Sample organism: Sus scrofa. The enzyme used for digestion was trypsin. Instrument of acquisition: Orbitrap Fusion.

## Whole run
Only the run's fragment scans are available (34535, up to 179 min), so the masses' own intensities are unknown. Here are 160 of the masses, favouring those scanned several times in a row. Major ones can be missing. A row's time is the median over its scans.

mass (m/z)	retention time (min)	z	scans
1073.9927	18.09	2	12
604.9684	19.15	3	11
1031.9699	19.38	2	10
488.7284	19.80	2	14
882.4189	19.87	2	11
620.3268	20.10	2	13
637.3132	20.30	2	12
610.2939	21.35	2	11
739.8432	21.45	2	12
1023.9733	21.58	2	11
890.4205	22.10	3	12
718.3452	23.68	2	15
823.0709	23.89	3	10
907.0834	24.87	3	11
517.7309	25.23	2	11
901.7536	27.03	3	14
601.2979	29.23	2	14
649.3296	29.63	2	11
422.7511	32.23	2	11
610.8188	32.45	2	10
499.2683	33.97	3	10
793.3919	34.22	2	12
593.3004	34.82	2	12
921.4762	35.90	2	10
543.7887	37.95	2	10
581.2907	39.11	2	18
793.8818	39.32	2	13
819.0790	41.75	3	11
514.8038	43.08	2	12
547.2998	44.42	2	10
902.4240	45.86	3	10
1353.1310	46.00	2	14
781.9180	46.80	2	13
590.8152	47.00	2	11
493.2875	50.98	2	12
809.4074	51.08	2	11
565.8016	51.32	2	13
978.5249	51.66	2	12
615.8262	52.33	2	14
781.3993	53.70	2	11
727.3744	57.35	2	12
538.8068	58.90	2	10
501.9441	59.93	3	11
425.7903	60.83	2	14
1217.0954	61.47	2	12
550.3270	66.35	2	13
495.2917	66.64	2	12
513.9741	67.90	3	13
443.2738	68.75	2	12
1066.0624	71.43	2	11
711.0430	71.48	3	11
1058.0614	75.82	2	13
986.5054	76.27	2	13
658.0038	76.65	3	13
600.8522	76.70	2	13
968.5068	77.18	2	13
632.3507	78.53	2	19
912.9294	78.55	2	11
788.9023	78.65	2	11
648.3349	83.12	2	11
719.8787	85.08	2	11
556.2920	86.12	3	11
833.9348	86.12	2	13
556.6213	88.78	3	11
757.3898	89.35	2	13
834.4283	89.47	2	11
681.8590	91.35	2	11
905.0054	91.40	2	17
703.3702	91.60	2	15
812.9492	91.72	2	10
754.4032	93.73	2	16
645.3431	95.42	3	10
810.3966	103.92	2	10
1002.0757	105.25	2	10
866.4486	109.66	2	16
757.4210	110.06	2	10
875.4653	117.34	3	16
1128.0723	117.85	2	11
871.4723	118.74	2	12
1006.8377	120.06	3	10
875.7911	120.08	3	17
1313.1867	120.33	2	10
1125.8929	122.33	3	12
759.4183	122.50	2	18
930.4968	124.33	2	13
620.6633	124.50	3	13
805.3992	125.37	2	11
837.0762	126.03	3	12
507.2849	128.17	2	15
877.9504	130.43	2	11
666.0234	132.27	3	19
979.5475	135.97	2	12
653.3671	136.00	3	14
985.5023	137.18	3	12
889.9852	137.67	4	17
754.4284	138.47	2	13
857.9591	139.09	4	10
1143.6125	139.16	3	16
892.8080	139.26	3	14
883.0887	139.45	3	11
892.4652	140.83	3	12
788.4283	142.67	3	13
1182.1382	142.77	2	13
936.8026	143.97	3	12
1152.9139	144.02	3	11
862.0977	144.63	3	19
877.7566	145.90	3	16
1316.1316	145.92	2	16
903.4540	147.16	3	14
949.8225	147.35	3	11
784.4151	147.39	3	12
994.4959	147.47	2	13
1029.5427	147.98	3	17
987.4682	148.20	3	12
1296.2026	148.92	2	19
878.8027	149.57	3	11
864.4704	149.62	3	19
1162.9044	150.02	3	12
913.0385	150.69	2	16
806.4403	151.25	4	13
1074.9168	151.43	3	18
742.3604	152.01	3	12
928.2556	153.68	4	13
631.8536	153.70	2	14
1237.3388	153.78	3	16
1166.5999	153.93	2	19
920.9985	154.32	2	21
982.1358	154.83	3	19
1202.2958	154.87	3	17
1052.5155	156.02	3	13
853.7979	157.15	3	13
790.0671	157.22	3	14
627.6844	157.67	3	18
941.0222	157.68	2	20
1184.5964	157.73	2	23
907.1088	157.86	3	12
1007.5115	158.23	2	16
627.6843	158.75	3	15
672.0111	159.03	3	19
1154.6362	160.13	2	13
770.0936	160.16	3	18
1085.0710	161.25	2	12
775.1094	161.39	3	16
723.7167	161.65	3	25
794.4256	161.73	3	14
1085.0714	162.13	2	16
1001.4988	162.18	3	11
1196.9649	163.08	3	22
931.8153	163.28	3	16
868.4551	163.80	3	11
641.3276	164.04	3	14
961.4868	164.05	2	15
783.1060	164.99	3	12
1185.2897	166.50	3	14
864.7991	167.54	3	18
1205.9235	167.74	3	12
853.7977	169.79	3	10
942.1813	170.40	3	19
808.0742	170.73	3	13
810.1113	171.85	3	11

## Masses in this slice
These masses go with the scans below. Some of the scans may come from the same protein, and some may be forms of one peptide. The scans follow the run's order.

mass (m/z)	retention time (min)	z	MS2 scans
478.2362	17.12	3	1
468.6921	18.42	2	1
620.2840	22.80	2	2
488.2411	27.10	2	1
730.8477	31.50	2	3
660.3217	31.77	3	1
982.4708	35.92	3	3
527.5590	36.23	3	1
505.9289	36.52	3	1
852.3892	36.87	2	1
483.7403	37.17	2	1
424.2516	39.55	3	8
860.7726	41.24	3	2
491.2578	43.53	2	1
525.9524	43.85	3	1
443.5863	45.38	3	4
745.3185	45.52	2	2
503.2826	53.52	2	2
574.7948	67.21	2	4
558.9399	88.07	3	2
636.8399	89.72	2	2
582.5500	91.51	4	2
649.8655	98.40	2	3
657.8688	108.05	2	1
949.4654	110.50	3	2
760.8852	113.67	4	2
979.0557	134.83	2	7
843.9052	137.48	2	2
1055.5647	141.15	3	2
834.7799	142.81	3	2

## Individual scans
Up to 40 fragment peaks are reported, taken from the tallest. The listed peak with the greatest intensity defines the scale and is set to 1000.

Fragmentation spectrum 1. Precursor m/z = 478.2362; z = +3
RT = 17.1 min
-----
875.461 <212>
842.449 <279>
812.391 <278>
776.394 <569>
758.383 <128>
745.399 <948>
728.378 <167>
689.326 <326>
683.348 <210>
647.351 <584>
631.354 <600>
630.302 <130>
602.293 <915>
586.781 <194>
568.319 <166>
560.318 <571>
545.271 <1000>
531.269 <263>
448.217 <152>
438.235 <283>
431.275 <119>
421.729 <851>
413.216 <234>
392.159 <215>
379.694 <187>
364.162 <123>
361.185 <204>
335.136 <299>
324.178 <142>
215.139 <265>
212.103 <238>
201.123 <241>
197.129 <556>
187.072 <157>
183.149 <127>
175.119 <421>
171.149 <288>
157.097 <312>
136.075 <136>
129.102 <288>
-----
Rank 1: ELEGEVESEQKR (almost certain, 99%)
Explained peaks: y1 175.119 | y3 431.275 | y4 560.318 | y5 647.351 | y5++ 324.178 | y6 776.394 | y7 875.461 | y7++ 438.235 | y9++ 531.269 | y6-H2O 758.383 | y6-H2O++ 379.694 | y10-H2O++ 586.781 | a2 215.139

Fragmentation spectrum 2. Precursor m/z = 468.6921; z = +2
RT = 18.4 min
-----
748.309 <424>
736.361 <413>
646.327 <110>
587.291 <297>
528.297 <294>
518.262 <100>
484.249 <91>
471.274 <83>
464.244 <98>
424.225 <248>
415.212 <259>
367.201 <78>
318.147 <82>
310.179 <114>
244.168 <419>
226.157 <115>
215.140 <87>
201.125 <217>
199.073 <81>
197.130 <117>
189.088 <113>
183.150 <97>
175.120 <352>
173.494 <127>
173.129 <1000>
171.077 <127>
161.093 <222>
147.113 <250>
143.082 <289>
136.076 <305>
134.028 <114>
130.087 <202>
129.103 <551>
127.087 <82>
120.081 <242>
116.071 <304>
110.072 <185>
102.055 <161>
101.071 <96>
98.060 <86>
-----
Rank 1: STC[Carboxymethyl]YGGYK (almost certain, 99%)
Explained peaks: y1 147.113 | y2 310.179 | y3 367.201 | y4 424.225 | y5 587.291 | y6 748.309 | b2 189.088 | y1-H2O 129.103 | y1-NH3 130.087 | b2-H2O 171.077 | a2 161.093 | imm Y 136.076

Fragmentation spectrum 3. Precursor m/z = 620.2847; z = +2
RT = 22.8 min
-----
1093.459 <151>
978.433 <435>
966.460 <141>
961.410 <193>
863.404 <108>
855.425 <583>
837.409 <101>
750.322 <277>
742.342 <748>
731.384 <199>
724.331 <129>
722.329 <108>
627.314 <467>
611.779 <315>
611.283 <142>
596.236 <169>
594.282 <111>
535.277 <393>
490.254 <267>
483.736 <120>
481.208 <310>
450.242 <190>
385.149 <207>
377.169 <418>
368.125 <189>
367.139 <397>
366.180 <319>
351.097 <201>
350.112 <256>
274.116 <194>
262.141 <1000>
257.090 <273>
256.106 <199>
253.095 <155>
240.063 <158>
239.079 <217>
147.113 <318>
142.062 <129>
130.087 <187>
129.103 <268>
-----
Rank 1: [Formyl]-NNQIDHIDDK (about even, 40%)
Explained peaks: y1 147.113 | y2 262.141 | y3 377.169 | y4 490.254 | y5 627.314 | y6 742.342 | y7 855.425 | b2 257.090 | b3 385.149 | b6 750.322 | b7 863.404 | b8 978.433 | b9 1093.459 | y1-H2O 129.103 | y1-NH3 130.087 | y6-H2O 724.331 | y7-H2O 837.409 | y8-NH3 966.460 | y8-NH3++ 483.736 | b2-H2O 239.079 | b2-NH3 240.063 | b3-H2O 367.139 | b3-NH3 368.125 | b4-NH3 481.208 | b5-NH3 596.236 | b8-NH3 961.410 | a6 722.329 | parent-H2O++ 611.283 | parent-NH3++ 611.779 | internal-DH 253.095 | internal-IDH 366.180

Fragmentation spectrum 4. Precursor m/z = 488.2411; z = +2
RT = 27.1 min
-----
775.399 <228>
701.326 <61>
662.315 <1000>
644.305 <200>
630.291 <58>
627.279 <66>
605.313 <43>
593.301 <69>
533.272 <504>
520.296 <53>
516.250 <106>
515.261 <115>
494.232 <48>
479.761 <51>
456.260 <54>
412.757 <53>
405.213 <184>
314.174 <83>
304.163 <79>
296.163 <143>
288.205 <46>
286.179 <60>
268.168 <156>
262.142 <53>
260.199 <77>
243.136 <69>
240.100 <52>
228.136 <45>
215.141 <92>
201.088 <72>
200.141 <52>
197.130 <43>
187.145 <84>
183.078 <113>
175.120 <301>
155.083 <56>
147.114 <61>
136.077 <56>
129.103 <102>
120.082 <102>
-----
Rank 1: [Formyl]-ATLEQTER (highly likely, 85%)
Explained peaks: y1 175.120 | y2 304.163 | y3 405.213 | y4 533.272 | y5 662.315 | y6 775.399 | b2 201.088 | b3 314.174 | y4-H2O 515.261 | y4-NH3 516.250 | y5-H2O 644.305 | b2-H2O 183.078 | b3-H2O 296.163 | a3 286.179 | internal-TL-CO 187.145 | internal-TL-H2O 197.130 | internal-TL 215.141 | internal-LE 243.136

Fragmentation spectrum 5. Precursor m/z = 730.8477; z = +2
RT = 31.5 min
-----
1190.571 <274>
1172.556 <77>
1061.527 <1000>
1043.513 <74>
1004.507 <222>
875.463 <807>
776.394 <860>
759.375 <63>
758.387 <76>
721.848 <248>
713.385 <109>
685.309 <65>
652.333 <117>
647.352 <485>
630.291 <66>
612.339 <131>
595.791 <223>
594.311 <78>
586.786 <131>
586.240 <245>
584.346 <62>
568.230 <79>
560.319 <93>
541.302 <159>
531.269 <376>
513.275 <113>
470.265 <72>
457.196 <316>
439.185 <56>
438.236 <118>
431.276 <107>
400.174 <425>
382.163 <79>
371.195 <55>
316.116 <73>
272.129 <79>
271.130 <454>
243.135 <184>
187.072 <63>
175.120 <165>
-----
Relative to scan 1, this peptide measures about 27.99 Da heavier. The peaks in common include that scan's y1, y3, y4, y5, y6, y7, y7++ and y9++.
Rank 1: [Formyl]-ELEGEVESEQKR (highly likely, 90%)
Explained peaks: y1 175.120 | y3 431.276 | y4 560.319 | y5 647.352 | y6 776.394 | y7 875.463 | y7++ 438.236 | y8 1004.507 | y9 1061.527 | y9++ 531.269 | y10 1190.571 | y10++ 595.791 | y11++ 652.333 | b2 271.130 | b3 400.174 | b4 457.196 | b5 586.240 | b6 685.309 | y6-H2O 758.387 | y6-NH3 759.375 | y9-H2O 1043.513 | y10-H2O 1172.556 | y10-H2O++ 586.786 | b3-H2O 382.163 | b4-H2O 439.185 | b5-H2O 568.230 | a2 243.135 | parent-H2O++ 721.848 | internal-EG 187.072 | internal-EGE 316.116

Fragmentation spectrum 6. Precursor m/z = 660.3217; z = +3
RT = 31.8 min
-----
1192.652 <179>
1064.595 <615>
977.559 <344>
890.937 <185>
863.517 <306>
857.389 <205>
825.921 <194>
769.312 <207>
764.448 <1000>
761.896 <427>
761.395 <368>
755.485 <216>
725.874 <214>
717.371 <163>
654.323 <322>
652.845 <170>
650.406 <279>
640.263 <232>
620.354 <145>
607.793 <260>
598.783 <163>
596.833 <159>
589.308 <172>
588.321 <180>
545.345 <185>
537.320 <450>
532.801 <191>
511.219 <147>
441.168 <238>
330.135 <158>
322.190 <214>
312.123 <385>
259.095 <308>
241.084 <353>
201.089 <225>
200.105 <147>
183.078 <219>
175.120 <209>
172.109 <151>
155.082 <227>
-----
Rank 1: QAEEAEEQSNVNLSKFR (almost certain, 99%)
Explained peaks: y1 175.120 | y2 322.190 | y4 537.320 | y5 650.406 | y6 764.448 | y7 863.517 | y8 977.559 | y9 1064.595 | y9++ 532.801 | y10 1192.652 | y10++ 596.833 | y12++ 725.874 | y13++ 761.395 | y14++ 825.921 | b2 200.105 | y10-NH3++ 588.321 | y11-NH3++ 652.845 | b2-NH3 183.078 | b3-NH3 312.123 | b4-NH3 441.168 | b5-H2O 511.219 | b6-H2O 640.263 | b7-H2O 769.312 | a2 172.109 | parent-H2O+++ 654.323 | internal-AE 201.089 | internal-EE-H2O 241.084 | internal-EE 259.095 | internal-AEE 330.135 | y13++ iso1 761.896

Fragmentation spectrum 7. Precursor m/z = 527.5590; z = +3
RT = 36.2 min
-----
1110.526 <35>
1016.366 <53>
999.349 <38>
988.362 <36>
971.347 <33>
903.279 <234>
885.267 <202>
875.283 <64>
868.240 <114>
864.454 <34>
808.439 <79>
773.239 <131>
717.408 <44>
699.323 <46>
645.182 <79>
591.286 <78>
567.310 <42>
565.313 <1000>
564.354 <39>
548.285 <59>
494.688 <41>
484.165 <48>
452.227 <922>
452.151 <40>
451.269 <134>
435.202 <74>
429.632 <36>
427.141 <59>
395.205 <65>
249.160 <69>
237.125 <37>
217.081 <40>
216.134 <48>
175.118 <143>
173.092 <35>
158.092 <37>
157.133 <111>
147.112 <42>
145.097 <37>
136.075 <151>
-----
Rank 1: none found

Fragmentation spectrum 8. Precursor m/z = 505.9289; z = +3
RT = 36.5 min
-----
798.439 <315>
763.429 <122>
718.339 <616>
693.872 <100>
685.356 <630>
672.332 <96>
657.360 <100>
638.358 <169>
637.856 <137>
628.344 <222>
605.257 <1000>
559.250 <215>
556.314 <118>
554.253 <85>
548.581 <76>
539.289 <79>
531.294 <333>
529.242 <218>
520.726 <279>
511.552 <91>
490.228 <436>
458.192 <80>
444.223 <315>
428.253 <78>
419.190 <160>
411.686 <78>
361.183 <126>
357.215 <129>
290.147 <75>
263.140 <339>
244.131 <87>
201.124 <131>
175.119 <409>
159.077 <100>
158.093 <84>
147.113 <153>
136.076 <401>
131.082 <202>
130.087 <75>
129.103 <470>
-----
Rank 1: KVAEQELLDAS[Formyl]ER (highly likely, 85%)
Explained peaks: y1 175.119 | y3 419.190 | y4 490.228 | y5 605.257 | y6 718.339 | b4 428.253 | b5 556.314 | b6 685.356 | b7 798.439 | y1-NH3 158.093 | b5-NH3 539.289 | a6 657.360 | internal-AEQE 458.192

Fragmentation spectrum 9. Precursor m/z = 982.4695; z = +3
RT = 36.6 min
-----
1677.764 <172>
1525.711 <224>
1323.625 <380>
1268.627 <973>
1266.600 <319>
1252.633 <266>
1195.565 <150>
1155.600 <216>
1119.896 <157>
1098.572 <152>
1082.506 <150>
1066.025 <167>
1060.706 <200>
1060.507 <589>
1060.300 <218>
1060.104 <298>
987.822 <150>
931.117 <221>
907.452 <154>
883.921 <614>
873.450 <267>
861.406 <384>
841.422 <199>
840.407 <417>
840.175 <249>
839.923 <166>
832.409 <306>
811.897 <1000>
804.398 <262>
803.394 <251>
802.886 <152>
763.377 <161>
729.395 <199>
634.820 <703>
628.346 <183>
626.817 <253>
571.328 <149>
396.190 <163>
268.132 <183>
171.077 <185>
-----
Rank 1: GP[Oxidation]TGSPGTSGPP[Oxidation]GLAGPP[Oxidation]GSP[Oxidation]GPQGSTGP[Oxidation]P[Oxidation]GIR (less likely, 25%); else GPTGSP[Oxidation]GTSGP[Oxidation]PGLAGPP[Oxidation]GSP[Oxidation]GPQGSTGP[Oxidation]P[Oxidation]GIR (less likely, 5%); else GP[Oxidation]TGSP[Oxidation]GTSGPPGLAGPP[Oxidation]GSP[Oxidation]GPQGSTGP[Oxidation]P[Oxidation]GIR (less likely, 5%)
Localization is not certain.
Explained peaks for the leading candidate: y5 571.328 | y6 628.346 | y7 729.395 | y9 873.450 | y11 1098.572 | y12 1155.600 | y13 1268.627 | y13++ 634.820 | y16 1525.711 | y16++ 763.377 | y17++ 811.897 | y18++ 840.407 | y23++ 1066.025 | b2 171.077 | b14 1195.565 | b15 1266.600 | b16 1323.625 | b20 1677.764 | y17-H2O++ 802.886 | y17-NH3++ 803.394 | internal-GPP[Oxidation] 268.132 | internal-P[Oxidation]GPQ 396.190

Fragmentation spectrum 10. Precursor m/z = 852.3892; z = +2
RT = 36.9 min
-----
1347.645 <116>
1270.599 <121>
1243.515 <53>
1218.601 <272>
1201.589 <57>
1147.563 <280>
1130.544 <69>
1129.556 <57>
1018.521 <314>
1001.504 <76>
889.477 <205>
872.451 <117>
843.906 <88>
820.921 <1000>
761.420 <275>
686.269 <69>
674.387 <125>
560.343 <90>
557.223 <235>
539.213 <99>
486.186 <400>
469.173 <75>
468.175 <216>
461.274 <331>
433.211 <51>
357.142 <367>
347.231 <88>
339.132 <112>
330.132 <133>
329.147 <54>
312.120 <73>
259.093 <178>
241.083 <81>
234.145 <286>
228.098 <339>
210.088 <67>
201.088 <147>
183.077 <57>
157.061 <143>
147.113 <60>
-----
Rank 1: [Formyl]-QAEEAEEQSNVNLSK (highly likely, 90%)
Explained peaks: y1 147.113 | y2 234.145 | y3 347.231 | y4 461.274 | y5 560.343 | y6 674.387 | y7 761.420 | y8 889.477 | y9 1018.521 | y10 1147.563 | y11 1218.601 | y12 1347.645 | b1 157.061 | b2 228.098 | b3 357.142 | b4 486.186 | b5 557.223 | b6 686.269 | b11 1243.515 | y8-NH3 872.451 | y9-NH3 1001.504 | y10-H2O 1129.556 | y10-NH3 1130.544 | b2-H2O 210.088 | b3-H2O 339.132 | b4-H2O 468.175 | b5-H2O 539.213 | a3 329.147 | internal-AE-H2O 183.077 | internal-AE 201.088 | internal-EE-H2O 241.083 | internal-EE 259.093 | internal-AEE-H2O 312.120 | internal-AEE 330.132

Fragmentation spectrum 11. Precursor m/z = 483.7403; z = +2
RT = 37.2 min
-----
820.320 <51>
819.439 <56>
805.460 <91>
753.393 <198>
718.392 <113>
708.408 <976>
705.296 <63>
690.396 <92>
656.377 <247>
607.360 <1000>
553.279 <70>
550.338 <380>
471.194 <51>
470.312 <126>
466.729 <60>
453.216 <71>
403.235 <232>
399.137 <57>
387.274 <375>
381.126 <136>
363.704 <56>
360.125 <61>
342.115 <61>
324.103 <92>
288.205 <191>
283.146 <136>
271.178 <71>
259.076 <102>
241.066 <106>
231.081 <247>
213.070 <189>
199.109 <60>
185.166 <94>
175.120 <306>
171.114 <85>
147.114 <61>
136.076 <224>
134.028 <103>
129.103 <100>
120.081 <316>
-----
Rank 1: C[Carboxymethyl]PTGYVLR (almost certain, 99%)
Explained peaks: y1 175.120 | y2 288.205 | y3 387.274 | y4 550.338 | y5 607.360 | y6 708.408 | y7 805.460 | y7++ 403.235 | b2 259.076 | b3 360.125 | y2-NH3 271.178 | y6-H2O 690.396 | b2-H2O 241.066 | b3-H2O 342.115 | b4-H2O 399.137 | a1 134.028 | a2 231.081 | internal-PT-CO 171.114 | internal-PT 199.109 | imm Y 136.076

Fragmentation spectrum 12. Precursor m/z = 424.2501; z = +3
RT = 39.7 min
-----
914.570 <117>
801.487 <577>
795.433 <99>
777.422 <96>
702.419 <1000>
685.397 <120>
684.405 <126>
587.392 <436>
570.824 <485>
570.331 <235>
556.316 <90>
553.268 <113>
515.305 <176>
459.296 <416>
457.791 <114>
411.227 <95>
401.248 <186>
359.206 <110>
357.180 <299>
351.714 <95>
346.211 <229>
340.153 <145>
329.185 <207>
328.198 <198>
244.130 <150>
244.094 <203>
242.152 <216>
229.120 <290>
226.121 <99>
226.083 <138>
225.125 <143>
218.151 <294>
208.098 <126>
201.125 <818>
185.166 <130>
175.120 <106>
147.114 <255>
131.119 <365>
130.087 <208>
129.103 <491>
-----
Rank 1: LQDLVDKLQAK (almost certain, 99%)
Explained peaks: y1 147.114 | y2 218.151 | y3 346.211 | y4 459.296 | y5 587.392 | y6 702.419 | y6++ 351.714 | y7 801.487 | y7++ 401.248 | y8 914.570 | y8++ 457.791 | y9++ 515.305 | b2 242.152 | b3 357.180 | y1-H2O 129.103 | y1-NH3 130.087 | y2-NH3 201.125 | y3-H2O 328.198 | y6-H2O 684.405 | y6-NH3 685.397 | y10-H2O++ 570.331 | y10-NH3++ 570.824 | b2-NH3 225.125 | b3-NH3 340.153 | b7-NH3 795.433 | a3 329.185 | internal-DL 229.120 | internal-QD 244.094 | internal-DK 244.130

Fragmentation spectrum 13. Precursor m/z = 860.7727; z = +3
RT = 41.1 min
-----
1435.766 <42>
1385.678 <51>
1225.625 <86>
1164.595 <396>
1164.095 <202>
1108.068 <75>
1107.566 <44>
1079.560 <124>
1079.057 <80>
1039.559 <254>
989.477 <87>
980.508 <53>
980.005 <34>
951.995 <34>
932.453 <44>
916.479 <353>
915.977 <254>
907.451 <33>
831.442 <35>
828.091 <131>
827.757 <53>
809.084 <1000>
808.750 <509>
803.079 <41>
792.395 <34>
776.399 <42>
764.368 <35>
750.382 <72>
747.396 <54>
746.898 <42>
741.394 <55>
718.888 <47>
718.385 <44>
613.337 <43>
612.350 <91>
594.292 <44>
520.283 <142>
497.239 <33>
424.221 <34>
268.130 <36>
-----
Rank 1: VGPP[Oxidation]GPTGAP[Oxidation]GPAGPLGEP[Oxidation]GKEGPP[Oxidation]GLR (less likely, 35%)
Explained peaks: y6 612.350 | y7 741.394 | y10 1039.559 | y10++ 520.283 | y12 1225.625 | y14 1435.766 | y14++ 718.385 | y15++ 746.898 | y19++ 915.977 | y21++ 980.005 | y23++ 1079.057 | y24++ 1107.566 | y25++ 1164.095 | y25+++ 776.399 | y26+++ 808.750 | y27+++ 827.757 | b5 424.221 | b9 750.382 | internal-GPP[Oxidation] 268.130 | internal-P[Oxidation]GPTGA 497.239 | y14++ iso1 718.888 | y15++ iso1 747.396 | y26+++ iso1 809.084 | y27+++ iso1 828.091 | y19++ iso1 916.479 | y21++ iso1 980.508 | y23++ iso1 1079.560 | y24++ iso1 1108.068 | y25++ iso1 1164.595

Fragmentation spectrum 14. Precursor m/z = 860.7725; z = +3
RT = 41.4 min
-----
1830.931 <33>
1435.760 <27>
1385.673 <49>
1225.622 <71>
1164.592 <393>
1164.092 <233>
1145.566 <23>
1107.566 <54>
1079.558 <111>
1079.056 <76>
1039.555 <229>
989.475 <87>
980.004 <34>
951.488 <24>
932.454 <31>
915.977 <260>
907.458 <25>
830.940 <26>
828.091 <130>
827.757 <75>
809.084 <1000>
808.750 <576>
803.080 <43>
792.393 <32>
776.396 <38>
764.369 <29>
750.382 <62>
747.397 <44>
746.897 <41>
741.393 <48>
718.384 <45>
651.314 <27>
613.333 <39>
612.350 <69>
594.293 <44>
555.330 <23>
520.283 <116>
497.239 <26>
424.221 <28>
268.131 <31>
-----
Rank 1: VGPP[Oxidation]GPTGAP[Oxidation]GPAGPLGEP[Oxidation]GKEGPP[Oxidation]GLR (more likely than not, 70%)
Explained peaks: y5 555.330 | y6 612.350 | y7 741.393 | y10 1039.555 | y10++ 520.283 | y12 1225.622 | y14 1435.760 | y14++ 718.384 | y15++ 746.897 | y17++ 830.940 | y19 1830.931 | y19++ 915.977 | y20++ 951.488 | y21++ 980.004 | y23++ 1079.056 | y24++ 1107.566 | y25++ 1164.092 | y25+++ 776.396 | y26+++ 808.750 | y27+++ 827.757 | b5 424.221 | b9 750.382 | b14 1145.566 | y19-NH3++ 907.458 | internal-GPP[Oxidation] 268.131 | internal-P[Oxidation]GPTGA 497.239 | y15++ iso1 747.397 | y26+++ iso1 809.084 | y27+++ iso1 828.091 | y23++ iso1 1079.558 | y25++ iso1 1164.592

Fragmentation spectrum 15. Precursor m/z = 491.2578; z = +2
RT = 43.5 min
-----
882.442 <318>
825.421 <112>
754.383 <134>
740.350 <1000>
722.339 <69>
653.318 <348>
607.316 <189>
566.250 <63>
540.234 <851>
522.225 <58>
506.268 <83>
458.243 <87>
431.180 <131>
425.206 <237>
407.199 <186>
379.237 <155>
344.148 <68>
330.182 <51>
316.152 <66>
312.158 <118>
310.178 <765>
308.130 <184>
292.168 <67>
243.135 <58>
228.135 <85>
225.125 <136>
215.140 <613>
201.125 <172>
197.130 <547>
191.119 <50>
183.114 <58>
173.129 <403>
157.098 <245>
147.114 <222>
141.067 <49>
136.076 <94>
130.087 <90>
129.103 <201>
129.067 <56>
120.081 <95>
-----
Rank 1: VGAFTVVC[Carboxymethyl]K (almost certain, 99%)
Explained peaks: y1 147.114 | y2 308.130 | y3 407.199 | y4 506.268 | y5 607.316 | y6 754.383 | y7 825.421 | y8 882.442 | b2 157.098 | b3 228.135 | y1-NH3 130.087 | b5-H2O 458.243 | a2 129.103 | imm F 120.081

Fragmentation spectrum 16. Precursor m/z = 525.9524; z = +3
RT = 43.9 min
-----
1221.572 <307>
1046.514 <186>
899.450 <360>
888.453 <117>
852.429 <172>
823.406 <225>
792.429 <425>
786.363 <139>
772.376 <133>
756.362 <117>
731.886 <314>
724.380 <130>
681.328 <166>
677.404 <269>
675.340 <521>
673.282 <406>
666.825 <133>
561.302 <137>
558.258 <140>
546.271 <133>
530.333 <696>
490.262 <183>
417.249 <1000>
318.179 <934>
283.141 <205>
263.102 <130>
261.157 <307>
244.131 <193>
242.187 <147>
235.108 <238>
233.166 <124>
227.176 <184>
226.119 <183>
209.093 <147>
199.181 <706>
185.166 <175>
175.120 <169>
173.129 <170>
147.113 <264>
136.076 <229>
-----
Rank 1: ILKDQGEDFLVGNK (almost certain, 99%)
Explained peaks: y1 147.113 | y2 261.157 | y3 318.179 | y4 417.249 | y5 530.333 | y6 677.404 | y7 792.429 | y11 1221.572 | y12++ 675.340 | y13++ 731.886 | b2 227.176 | b8 899.450 | b9 1046.514 | y2-NH3 244.131 | y12-NH3++ 666.825 | a2 199.181 | internal-DF-CO 235.108 | internal-LK 242.187 | internal-DF 263.102

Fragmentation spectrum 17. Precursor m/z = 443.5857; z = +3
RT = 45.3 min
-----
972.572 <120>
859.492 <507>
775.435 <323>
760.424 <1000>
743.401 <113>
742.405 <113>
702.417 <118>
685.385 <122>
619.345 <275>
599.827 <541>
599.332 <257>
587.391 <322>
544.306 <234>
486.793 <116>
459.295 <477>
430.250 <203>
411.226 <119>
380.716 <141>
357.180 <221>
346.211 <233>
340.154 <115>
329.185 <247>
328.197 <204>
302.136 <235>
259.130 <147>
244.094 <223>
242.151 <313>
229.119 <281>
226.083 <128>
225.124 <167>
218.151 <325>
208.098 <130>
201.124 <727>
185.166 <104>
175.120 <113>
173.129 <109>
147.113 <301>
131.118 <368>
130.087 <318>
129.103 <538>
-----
Rank 1: LQDLVDK[Carboxymethyl]LQAK (about even, 45%)
Explained peaks: y1 147.113 | y2 218.151 | y3 346.211 | y4 459.295 | y6 760.424 | y6++ 380.716 | y7 859.492 | y7++ 430.250 | y8 972.572 | y8++ 486.793 | y9++ 544.306 | b2 242.151 | b3 357.180 | y1-H2O 129.103 | y1-NH3 130.087 | y2-NH3 201.124 | y3-H2O 328.197 | y6-NH3 743.401 | y10-H2O++ 599.332 | y10-NH3++ 599.827 | b2-NH3 225.124 | b3-NH3 340.154 | a3 329.185 | internal-DL 229.119 | internal-QD 244.094 | internal-DK[Carboxymethyl] 302.136

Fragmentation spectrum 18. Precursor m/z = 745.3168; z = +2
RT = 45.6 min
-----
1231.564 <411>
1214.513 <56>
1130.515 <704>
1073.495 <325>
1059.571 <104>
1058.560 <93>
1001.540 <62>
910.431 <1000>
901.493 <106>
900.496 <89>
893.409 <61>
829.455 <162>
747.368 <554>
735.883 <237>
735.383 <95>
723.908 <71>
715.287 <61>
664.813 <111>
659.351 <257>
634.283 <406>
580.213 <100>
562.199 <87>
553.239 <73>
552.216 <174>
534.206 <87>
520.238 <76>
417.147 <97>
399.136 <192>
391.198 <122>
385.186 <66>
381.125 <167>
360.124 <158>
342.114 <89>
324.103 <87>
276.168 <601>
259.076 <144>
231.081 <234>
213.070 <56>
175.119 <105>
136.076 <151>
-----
Rank 1: C[Carboxymethyl]PTGYYLNEDTR (almost certain, 99%)
Explained peaks: y1 175.119 | y2 276.168 | y3 391.198 | y4 520.238 | y5 634.283 | y6 747.368 | y7 910.431 | y8 1073.495 | y9 1130.515 | y10 1231.564 | y11++ 664.813 | b2 259.076 | b3 360.124 | b4 417.147 | b5 580.213 | y7-NH3 893.409 | b3-H2O 342.114 | b4-H2O 399.136 | b5-H2O 562.199 | a2 231.081 | a5 552.216 | imm Y 136.076

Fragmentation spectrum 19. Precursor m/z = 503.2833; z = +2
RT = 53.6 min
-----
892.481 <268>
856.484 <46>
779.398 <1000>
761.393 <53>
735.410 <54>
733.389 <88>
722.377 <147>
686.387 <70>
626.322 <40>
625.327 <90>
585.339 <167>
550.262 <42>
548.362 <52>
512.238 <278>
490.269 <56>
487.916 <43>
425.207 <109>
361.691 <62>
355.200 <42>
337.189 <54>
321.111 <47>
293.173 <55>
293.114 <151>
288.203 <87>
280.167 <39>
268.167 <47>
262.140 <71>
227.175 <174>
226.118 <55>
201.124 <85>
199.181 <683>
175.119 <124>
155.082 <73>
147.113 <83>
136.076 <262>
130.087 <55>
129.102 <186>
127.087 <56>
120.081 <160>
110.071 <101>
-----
Rank 1: ILGPLSYS[Formyl]K (highly likely, 90%)
Explained peaks: y1 147.113 | y2 262.140 | y3 425.207 | y4 512.238 | y5 625.327 | y6 722.377 | y6++ 361.691 | y7 779.398 | y8 892.481 | b2 227.175 | y1-H2O 129.102 | y1-NH3 130.087 | y7-H2O 761.393 | a2 199.181 | internal-GP-CO 127.087 | internal-GP 155.082 | internal-LS 201.124 | internal-LGP 268.167 | internal-GPLS 355.200 | imm Y 136.076

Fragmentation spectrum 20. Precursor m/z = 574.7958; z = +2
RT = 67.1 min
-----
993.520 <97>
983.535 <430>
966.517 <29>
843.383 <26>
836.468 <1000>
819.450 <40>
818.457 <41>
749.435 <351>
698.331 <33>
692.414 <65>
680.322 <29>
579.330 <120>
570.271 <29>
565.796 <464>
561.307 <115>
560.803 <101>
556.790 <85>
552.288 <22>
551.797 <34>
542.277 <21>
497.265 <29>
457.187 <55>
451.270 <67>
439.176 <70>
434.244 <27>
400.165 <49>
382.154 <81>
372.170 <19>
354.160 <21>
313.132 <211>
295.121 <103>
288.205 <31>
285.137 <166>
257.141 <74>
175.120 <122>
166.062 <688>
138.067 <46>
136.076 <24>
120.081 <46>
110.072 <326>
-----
Rank 1: [Formyl]-HFSGLQYLR (highly likely, 90%)
Explained peaks: y1 175.120 | y2 288.205 | y3 451.270 | y4 579.330 | y5 692.414 | y6 749.435 | y7 836.468 | y8 983.535 | b1 166.062 | b2 313.132 | b3 400.165 | b4 457.187 | b5 570.271 | b6 698.331 | y3-NH3 434.244 | y7-H2O 818.457 | y8-NH3 966.517 | b2-H2O 295.121 | b3-H2O 382.154 | b4-H2O 439.176 | b6-H2O 680.322 | b7-H2O 843.383 | a1 138.067 | a2 285.137 | a3 372.170 | a5 542.277 | parent-H2O++ 565.796 | imm H 110.072 | imm F 120.081 | imm Y 136.076

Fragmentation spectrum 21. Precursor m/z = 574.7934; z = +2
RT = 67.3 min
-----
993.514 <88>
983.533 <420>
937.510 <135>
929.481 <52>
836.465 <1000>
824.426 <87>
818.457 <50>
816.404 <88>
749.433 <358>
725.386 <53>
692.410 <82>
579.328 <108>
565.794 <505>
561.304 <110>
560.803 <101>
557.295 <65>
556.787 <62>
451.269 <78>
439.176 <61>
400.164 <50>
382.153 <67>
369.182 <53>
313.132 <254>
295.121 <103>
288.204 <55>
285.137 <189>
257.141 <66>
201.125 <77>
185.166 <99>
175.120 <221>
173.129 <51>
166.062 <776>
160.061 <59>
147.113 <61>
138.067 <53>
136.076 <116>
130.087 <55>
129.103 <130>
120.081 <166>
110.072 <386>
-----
The same precursor as scan 20 and at about the same time. Shared peaks include that scan's y1, y2, y3, y4, y5, y6, y7 and y8.
Rank 1: [Formyl]-HFSGLQYLR (highly likely, 90%)
Explained peaks: y1 175.120 | y2 288.204 | y3 451.269 | y4 579.328 | y5 692.410 | y6 749.433 | y7 836.465 | y8 983.533 | b1 166.062 | b2 313.132 | b3 400.164 | y7-H2O 818.457 | b2-H2O 295.121 | b3-H2O 382.153 | b4-H2O 439.176 | a1 138.067 | a2 285.137 | parent-H2O++ 565.794 | imm H 110.072 | imm F 120.081 | imm Y 136.076

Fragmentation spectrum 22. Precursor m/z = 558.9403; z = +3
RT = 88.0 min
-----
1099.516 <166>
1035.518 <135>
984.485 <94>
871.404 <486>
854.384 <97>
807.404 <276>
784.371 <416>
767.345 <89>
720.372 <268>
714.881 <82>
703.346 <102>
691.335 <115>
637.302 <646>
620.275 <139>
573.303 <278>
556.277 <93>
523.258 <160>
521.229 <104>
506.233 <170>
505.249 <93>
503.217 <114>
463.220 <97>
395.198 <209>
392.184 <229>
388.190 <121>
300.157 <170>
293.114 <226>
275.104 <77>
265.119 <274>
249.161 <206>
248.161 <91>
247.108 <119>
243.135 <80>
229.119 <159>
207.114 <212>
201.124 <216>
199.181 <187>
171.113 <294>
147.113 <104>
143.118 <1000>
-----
Rank 1: GLEYLDLSFNQM[Oxidation]TK (almost certain, 99%)
Explained peaks: y1 147.113 | y2 248.161 | y3 395.198 | y4 523.258 | y5 637.302 | y6 784.371 | y7 871.404 | y8 984.485 | y9 1099.516 | b2 171.113 | b3 300.157 | b4 463.220 | b6 691.335 | y4-H2O 505.249 | y4-NH3 506.233 | y5-CH4SO 573.303 | y5-NH3 620.275 | y6-CH4SO 720.372 | y6-NH3 767.345 | y7-CH4SO 807.404 | y7-NH3 854.384 | y9-CH4SO 1035.518 | a2 143.118 | internal-LS 201.124 | internal-LD 229.119 | internal-LE 243.135 | internal-EY-CO 265.119 | internal-EY-H2O 275.104 | internal-EY 293.114 | internal-YLD 392.184 | internal-EYLD 521.229

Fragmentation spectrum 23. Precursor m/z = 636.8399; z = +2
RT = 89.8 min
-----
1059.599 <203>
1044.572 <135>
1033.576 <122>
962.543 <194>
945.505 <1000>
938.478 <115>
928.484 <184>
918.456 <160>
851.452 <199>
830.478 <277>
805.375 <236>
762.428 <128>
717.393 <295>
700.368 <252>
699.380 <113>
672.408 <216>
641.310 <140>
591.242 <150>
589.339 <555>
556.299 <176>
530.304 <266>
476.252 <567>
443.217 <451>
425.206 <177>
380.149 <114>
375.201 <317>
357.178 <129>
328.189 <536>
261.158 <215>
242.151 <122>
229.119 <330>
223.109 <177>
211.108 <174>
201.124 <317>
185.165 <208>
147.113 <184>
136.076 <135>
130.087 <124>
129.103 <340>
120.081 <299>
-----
Rank 1: [Formyl]-SLVDLQLTNNK (highly likely, 90%)
Explained peaks: y1 147.113 | y2 261.158 | y3 375.201 | y4 476.252 | y5 589.339 | y6 717.393 | y7 830.478 | y8 945.505 | y9 1044.572 | b2 229.119 | b3 328.189 | b4 443.217 | b5 556.299 | y1-H2O 129.103 | y1-NH3 130.087 | y6-H2O 699.380 | y6-NH3 700.368 | y8-NH3 928.484 | b2-H2O 211.108 | b4-H2O 425.206 | a2 201.124 | internal-LQ 242.151 | internal-DLQ 357.178

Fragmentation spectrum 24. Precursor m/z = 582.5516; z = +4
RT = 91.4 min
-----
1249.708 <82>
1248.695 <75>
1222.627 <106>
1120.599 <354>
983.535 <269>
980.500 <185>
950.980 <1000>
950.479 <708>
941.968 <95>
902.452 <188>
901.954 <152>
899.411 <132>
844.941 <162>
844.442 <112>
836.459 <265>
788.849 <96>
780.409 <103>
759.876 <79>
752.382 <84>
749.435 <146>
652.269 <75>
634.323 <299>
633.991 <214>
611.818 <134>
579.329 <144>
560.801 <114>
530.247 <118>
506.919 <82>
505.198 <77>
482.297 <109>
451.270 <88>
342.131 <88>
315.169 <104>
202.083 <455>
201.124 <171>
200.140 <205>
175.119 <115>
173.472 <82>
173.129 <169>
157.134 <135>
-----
Relative to scan 20, this peptide measures about 1178.60 Da heavier. Shared peaks include that scan's y1, y3, y4, y6, y7 and y8.
Rank 1: ISNIPDEYFKHFSGLQYLR (almost certain, 99%)
Explained peaks: y1 175.119 | y3 451.270 | y4 579.329 | y6 749.435 | y7 836.459 | y8 983.535 | y9 1120.599 | y9++ 560.801 | y10 1248.695 | y13++ 844.442 | y14++ 901.954 | y15++ 950.479 | y15+++ 633.991 | b2 201.124 | b3 315.169 | y15-NH3++ 941.968 | a2 173.129 | internal-SN 202.083 | internal-PDE 342.131 | internal-PDEY 505.198 | internal-PDEYF 652.269 | y15+++ iso1 634.323 | y13++ iso1 844.941 | y14++ iso1 902.452 | y15++ iso1 950.980 | y10 iso1 1249.708

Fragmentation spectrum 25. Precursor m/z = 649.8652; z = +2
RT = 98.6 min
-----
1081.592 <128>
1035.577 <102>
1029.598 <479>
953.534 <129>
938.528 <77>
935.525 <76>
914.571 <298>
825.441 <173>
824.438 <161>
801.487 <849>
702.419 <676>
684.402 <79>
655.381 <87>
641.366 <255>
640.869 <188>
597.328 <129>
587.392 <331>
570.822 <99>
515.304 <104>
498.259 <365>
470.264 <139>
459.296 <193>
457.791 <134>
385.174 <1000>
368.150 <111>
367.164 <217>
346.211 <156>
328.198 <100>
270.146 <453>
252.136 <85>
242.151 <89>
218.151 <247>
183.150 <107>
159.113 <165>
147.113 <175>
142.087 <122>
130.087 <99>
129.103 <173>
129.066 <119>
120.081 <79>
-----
Compared with scan 12, the neutral mass is about 27.99 Da heavier. Shared peaks include scan 12's y3, y4, y5, y6, y7, y8, y8++ and y9++. Shifted by that mass: scan 12's b2 to 270.146, b3 to 385.174.
Rank 1: [Formyl]-LQDLVDKLQAK (highly likely, 85%)
Explained peaks: y1 147.113 | y2 218.151 | y3 346.211 | y4 459.296 | y5 587.392 | y6 702.419 | y7 801.487 | y8 914.571 | y8++ 457.791 | y9 1029.598 | y9++ 515.304 | b1 142.087 | b2 270.146 | b3 385.174 | b4 498.259 | b5 597.328 | b8 953.534 | b9 1081.592 | y1-H2O 129.103 | y1-NH3 130.087 | y3-H2O 328.198 | y6-H2O 684.402 | y10-NH3++ 570.822 | b2-H2O 252.136 | b3-H2O 367.164 | b3-NH3 368.150 | b8-H2O 935.525 | a2 242.151 | a4 470.264 | parent-H2O++ 640.869 | parent-NH3++ 641.366

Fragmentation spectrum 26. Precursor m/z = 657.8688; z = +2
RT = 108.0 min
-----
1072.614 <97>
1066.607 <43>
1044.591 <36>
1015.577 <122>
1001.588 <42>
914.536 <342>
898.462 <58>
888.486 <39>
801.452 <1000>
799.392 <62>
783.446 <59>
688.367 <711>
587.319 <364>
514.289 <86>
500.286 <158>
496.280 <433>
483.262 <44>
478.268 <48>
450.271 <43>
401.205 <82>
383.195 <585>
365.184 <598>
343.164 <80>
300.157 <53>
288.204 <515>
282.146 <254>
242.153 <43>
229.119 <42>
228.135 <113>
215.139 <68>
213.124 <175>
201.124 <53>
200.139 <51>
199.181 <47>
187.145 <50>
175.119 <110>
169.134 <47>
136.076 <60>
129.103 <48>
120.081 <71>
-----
Rank 1: [Formyl]-IASTILTSPDLR (highly likely, 90%)
Explained peaks: y1 175.119 | y2 288.204 | y4 500.286 | y5 587.319 | y6 688.367 | y7 801.452 | y8 914.536 | y9 1015.577 | b2 213.124 | b3 300.157 | b4 401.205 | b5 514.289 | y4-NH3 483.262 | y7-H2O 783.446 | b3-H2O 282.146 | b4-H2O 383.195 | b5-H2O 496.280 | internal-TI-CO 187.145 | internal-DL-CO 201.124 | internal-TI 215.139 | internal-DL 229.119

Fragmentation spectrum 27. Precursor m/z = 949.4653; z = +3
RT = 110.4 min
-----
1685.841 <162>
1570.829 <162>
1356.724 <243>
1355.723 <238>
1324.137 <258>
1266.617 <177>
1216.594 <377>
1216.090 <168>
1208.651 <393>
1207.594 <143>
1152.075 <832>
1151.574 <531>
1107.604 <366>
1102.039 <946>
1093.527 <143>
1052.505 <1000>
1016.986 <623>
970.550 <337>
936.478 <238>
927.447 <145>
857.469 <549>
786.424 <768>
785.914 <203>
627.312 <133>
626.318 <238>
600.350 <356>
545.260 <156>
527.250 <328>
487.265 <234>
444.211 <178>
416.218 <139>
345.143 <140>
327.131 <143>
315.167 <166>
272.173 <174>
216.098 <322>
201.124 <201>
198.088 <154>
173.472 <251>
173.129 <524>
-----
Rank 1: SINTEVVAC[Carboxymethyl]SVDSQFTHLAWINTPR (almost certain, 99%)
Explained peaks: y2 272.173 | y4 487.265 | y5 600.350 | y6 786.424 | y7 857.469 | y8 970.550 | y9 1107.604 | y10 1208.651 | y11 1355.723 | y13 1570.829 | y13++ 785.914 | y14 1685.841 | y16++ 936.478 | y17++ 1016.986 | y18++ 1052.505 | y19++ 1102.039 | y20++ 1151.574 | y21++ 1216.090 | y22++ 1266.617 | b2 201.124 | b3 315.167 | b4 416.218 | b5 545.260 | y19-NH3++ 1093.527 | y21-NH3++ 1207.594 | b5-H2O 527.250 | b6-H2O 626.318 | a2 173.129 | internal-NT-H2O 198.088 | internal-NT 216.098 | internal-NTE-H2O 327.131 | internal-NTE 345.143 | internal-NTEV 444.211 | y20++ iso1 1152.075 | y21++ iso1 1216.594 | y11 iso1 1356.724

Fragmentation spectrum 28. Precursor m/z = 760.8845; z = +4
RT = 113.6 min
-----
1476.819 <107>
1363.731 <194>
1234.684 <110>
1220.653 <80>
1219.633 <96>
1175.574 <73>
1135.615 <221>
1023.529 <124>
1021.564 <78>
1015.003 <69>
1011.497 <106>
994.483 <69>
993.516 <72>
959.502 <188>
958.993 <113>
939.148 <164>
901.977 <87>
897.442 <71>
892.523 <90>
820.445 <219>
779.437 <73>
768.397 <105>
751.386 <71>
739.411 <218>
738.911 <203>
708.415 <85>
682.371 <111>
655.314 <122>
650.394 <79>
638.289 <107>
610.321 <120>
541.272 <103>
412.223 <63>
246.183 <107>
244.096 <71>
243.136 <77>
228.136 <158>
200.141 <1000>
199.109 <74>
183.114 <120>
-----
Rank 1: NIPTVNENLENYYLEVNELEKFEVK (almost certain, 99%)
Explained peaks: y2 246.183 | y5 650.394 | y6 779.437 | y7 892.523 | y8 1021.564 | y9 1135.615 | y10 1234.684 | y11 1363.731 | y11++ 682.371 | y12 1476.819 | y12++ 738.911 | y13++ 820.445 | y14++ 901.977 | y15++ 958.993 | y16++ 1023.529 | b2 228.136 | b7 768.397 | y16-NH3++ 1015.003 | a2 200.141 | internal-PT 199.109 | internal-LE 243.136 | internal-NE 244.096 | internal-PTVN 412.223 | internal-PTVNEN 655.314 | y12++ iso1 739.411 | y15++ iso1 959.502

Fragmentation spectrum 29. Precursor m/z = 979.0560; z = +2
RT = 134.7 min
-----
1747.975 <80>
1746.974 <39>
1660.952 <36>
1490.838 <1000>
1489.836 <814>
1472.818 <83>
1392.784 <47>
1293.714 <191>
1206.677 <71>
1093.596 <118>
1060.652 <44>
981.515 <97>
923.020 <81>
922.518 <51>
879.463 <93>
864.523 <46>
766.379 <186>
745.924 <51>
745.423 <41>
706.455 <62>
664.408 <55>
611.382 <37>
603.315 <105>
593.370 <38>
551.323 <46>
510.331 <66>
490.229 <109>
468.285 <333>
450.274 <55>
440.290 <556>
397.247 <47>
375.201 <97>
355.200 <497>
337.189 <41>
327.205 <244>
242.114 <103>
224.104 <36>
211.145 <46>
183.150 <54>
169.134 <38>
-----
Rank 1: LPSGLPVSLLTLYLDNNK (almost certain, 99%)
Explained peaks: y3 375.201 | y4 490.229 | y5 603.315 | y6 766.379 | y7 879.463 | y9 1093.596 | y10 1206.677 | y11 1293.714 | y12 1392.784 | y13 1489.836 | y13++ 745.423 | y16 1746.974 | y17++ 922.518 | b2 211.145 | b4 355.200 | b5 468.285 | b7 664.408 | b9 864.523 | y13-NH3 1472.818 | b4-H2O 337.189 | b5-H2O 450.274 | b11-H2O 1060.652 | a2 183.150 | a4 327.205 | a5 440.290 | internal-PSG-H2O 224.104 | internal-PSG 242.114 | internal-LPVS 397.247 | internal-PVSLL 510.331 | internal-PSGLPV 551.323 | internal-PVSLLT 611.382 | y13++ iso1 745.924 | y17++ iso1 923.020 | y13 iso1 1490.838 | y16 iso1 1747.975

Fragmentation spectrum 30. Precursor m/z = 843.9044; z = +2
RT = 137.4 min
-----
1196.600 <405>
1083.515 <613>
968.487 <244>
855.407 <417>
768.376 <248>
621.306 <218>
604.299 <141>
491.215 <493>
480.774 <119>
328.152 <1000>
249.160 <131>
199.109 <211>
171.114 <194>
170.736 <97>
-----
Rank 1: [Formyl]-GLEYLDLSFNQMTK (highly likely, 90%)
Explained peaks: y5 621.306 | y6 768.376 | y7 855.407 | y8 968.487 | y9 1083.515 | y10 1196.600 | b2 199.109 | b3 328.152 | b4 491.215 | b5 604.299 | a2 171.114

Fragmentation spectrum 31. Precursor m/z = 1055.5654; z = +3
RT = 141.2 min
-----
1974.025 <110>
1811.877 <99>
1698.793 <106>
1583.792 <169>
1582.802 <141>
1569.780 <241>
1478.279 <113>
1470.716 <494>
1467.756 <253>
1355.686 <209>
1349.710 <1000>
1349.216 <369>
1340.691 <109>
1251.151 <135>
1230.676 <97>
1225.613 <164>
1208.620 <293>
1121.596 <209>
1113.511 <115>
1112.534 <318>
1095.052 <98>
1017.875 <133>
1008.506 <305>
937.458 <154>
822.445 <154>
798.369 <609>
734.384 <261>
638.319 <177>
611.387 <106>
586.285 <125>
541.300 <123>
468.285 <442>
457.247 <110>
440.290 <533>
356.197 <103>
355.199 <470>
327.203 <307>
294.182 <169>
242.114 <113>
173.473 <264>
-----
Against scan 29, the neutral mass is about 1207.58 Da heavier. The peaks in common include scan 29's b4 and b5. Moved by the same mass, divided by the ion's charge: scan 29's y3 to 1582.802 (y13 here), y13++ to 1349.216 (y23++ here).
Rank 1: LPSGLPVSLLTLYLDN[Deamidated]NKISNIPDEYFK (highly likely, 85%)
Explained peaks: y2 294.182 | y3 457.247 | y4 586.285 | y6 798.369 | y9 1112.534 | y10 1225.613 | y12 1467.756 | y12++ 734.384 | y13 1582.802 | y21++ 1251.151 | y23++ 1349.216 | y27+++ 1017.875 | b4 355.199 | b5 468.285 | y23-NH3++ 1340.691 | a4 327.203 | a5 440.290 | internal-PSG 242.114 | y23++ iso1 1349.710

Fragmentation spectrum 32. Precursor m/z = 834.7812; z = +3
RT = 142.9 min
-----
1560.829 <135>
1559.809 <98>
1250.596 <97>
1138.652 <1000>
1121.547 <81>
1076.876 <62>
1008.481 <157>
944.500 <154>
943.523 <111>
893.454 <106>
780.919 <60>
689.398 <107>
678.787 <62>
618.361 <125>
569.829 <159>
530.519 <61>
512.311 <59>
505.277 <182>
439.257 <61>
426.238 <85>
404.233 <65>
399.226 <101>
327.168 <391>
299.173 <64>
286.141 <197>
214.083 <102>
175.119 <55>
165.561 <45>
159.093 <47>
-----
Rank 1: DGLLLFGQVPLVEIDGM[Oxidation]ALTQTR (almost certain, 99%)
Explained peaks: y1 175.119 | y3 404.233 | y4 505.277 | y5 618.361 | y6 689.398 | y8 893.454 | y9 1008.481 | y10 1121.547 | y11 1250.596 | y14 1559.809 | b3 286.141 | b4 399.226 | b5 512.311 | b9 943.523 | internal-PLVE 439.257

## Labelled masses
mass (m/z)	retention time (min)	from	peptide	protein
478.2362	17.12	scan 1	ELEGEVESEQKR	MYH1 (or a close relative)
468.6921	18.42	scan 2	STC[Carboxymethyl]YGGYK	FBN1
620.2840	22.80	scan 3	[Formyl]-NNQIDHIDDK (only a guess)	LUM, if the peptide is right
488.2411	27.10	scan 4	[Formyl]-ATLEQTER	MYH1 (or a close relative)
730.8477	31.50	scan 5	[Formyl]-ELEGEVESEQKR	MYH1 (or a close relative)
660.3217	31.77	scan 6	QAEEAEEQSNVNLSKFR	MYH1 (or a close relative)
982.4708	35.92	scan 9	GP[Oxidation]TGSPGTSGPP[Oxidation]GLAGPP[Oxidation]GSP[Oxidation]GPQGSTGP[Oxidation]P[Oxidation]GIR (only a guess)	COL5A2, if the peptide is right
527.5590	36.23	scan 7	unknown	-
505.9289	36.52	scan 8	KVAEQELLDAS[Formyl]ER	MYH1 (or a close relative)
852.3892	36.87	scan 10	[Formyl]-QAEEAEEQSNVNLSK	MYH1 (or a close relative)
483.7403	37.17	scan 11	C[Carboxymethyl]PTGYVLR	FBN1
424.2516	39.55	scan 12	LQDLVDKLQAK	MYH1 (or a close relative)
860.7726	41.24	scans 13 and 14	VGPP[Oxidation]GPTGAP[Oxidation]GPAGPLGEP[Oxidation]GKEGPP[Oxidation]GLR (uncertain)	COL5A2, if the peptide is right
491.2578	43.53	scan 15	VGAFTVVC[Carboxymethyl]K	GOT2
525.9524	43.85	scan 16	ILKDQGEDFLVGNK	Glutathione S-transferase (A0A8D1KF14)
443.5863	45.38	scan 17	LQDLVDK[Carboxymethyl]LQAK (only a guess)	MYH1 (or a close relative), if the peptide is right
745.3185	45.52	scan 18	C[Carboxymethyl]PTGYYLNEDTR	FBN1
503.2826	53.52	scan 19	ILGPLSYS[Formyl]K	LUM
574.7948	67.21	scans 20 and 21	[Formyl]-HFSGLQYLR	LUM
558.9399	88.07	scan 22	GLEYLDLSFNQM[Oxidation]TK	LUM
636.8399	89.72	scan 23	[Formyl]-SLVDLQLTNNK	LUM
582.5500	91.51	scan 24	ISNIPDEYFKHFSGLQYLR	LUM
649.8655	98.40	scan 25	[Formyl]-LQDLVDKLQAK	MYH1 (or a close relative)
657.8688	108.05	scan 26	[Formyl]-IASTILTSPDLR	GOT2
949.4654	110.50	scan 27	SINTEVVAC[Carboxymethyl]SVDSQFTHLAWINTPR	PRDX4
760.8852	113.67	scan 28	NIPTVNENLENYYLEVNELEKFEVK	LUM
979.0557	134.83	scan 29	LPSGLPVSLLTLYLDNNK	LUM
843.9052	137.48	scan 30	[Formyl]-GLEYLDLSFNQMTK	LUM
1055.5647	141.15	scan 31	LPSGLPVSLLTLYLDN[Deamidated]NKISNIPDEYFK	LUM
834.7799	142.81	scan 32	DGLLLFGQVPLVEIDGM[Oxidation]ALTQTR	Glutathione S-transferase (A0A8D1KF14)

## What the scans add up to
- Scans 1, 4, 5, 6, 8, 10, 12 and 25: 6 peptides of Myosin-1 (MYH1, Q9TV61). These scans cover residues 1694-1701, 1704-1716, 1825-1836, 1868-1878 and 1885-1901 of its 1939 residues. Each could also come from a close relative. Scan 17 may belong here too.
- Scans 2, 11 and 18: 3 peptides of Fibrillin-1 (FBN1, Q9TV36). These scans cover residues 659-666, 1633-1644 and 2232-2239 of its 2871 residues.
- Scans 15 and 26: 2 peptides of Aspartate aminotransferase, mitochondrial (GOT2, P00506). These scans cover residues 288-296 and 326-337 of its 430 residues.
- Scans 16 and 32: 2 peptides of Glutathione S-transferase (LOC100510917, A0A8D1KF14). These scans cover residues 47-69 and 139-152 of its 222 residues.
- Scans 19, 20, 21, 22, 23, 24, 28, 29, 30 and 31: 8 peptides of Lumican (LUM, A0A8D1H059). These scans cover residues 150-160, 197-247, 280-304 and 309-317 of its 350 residues. Scan 3 may belong here too.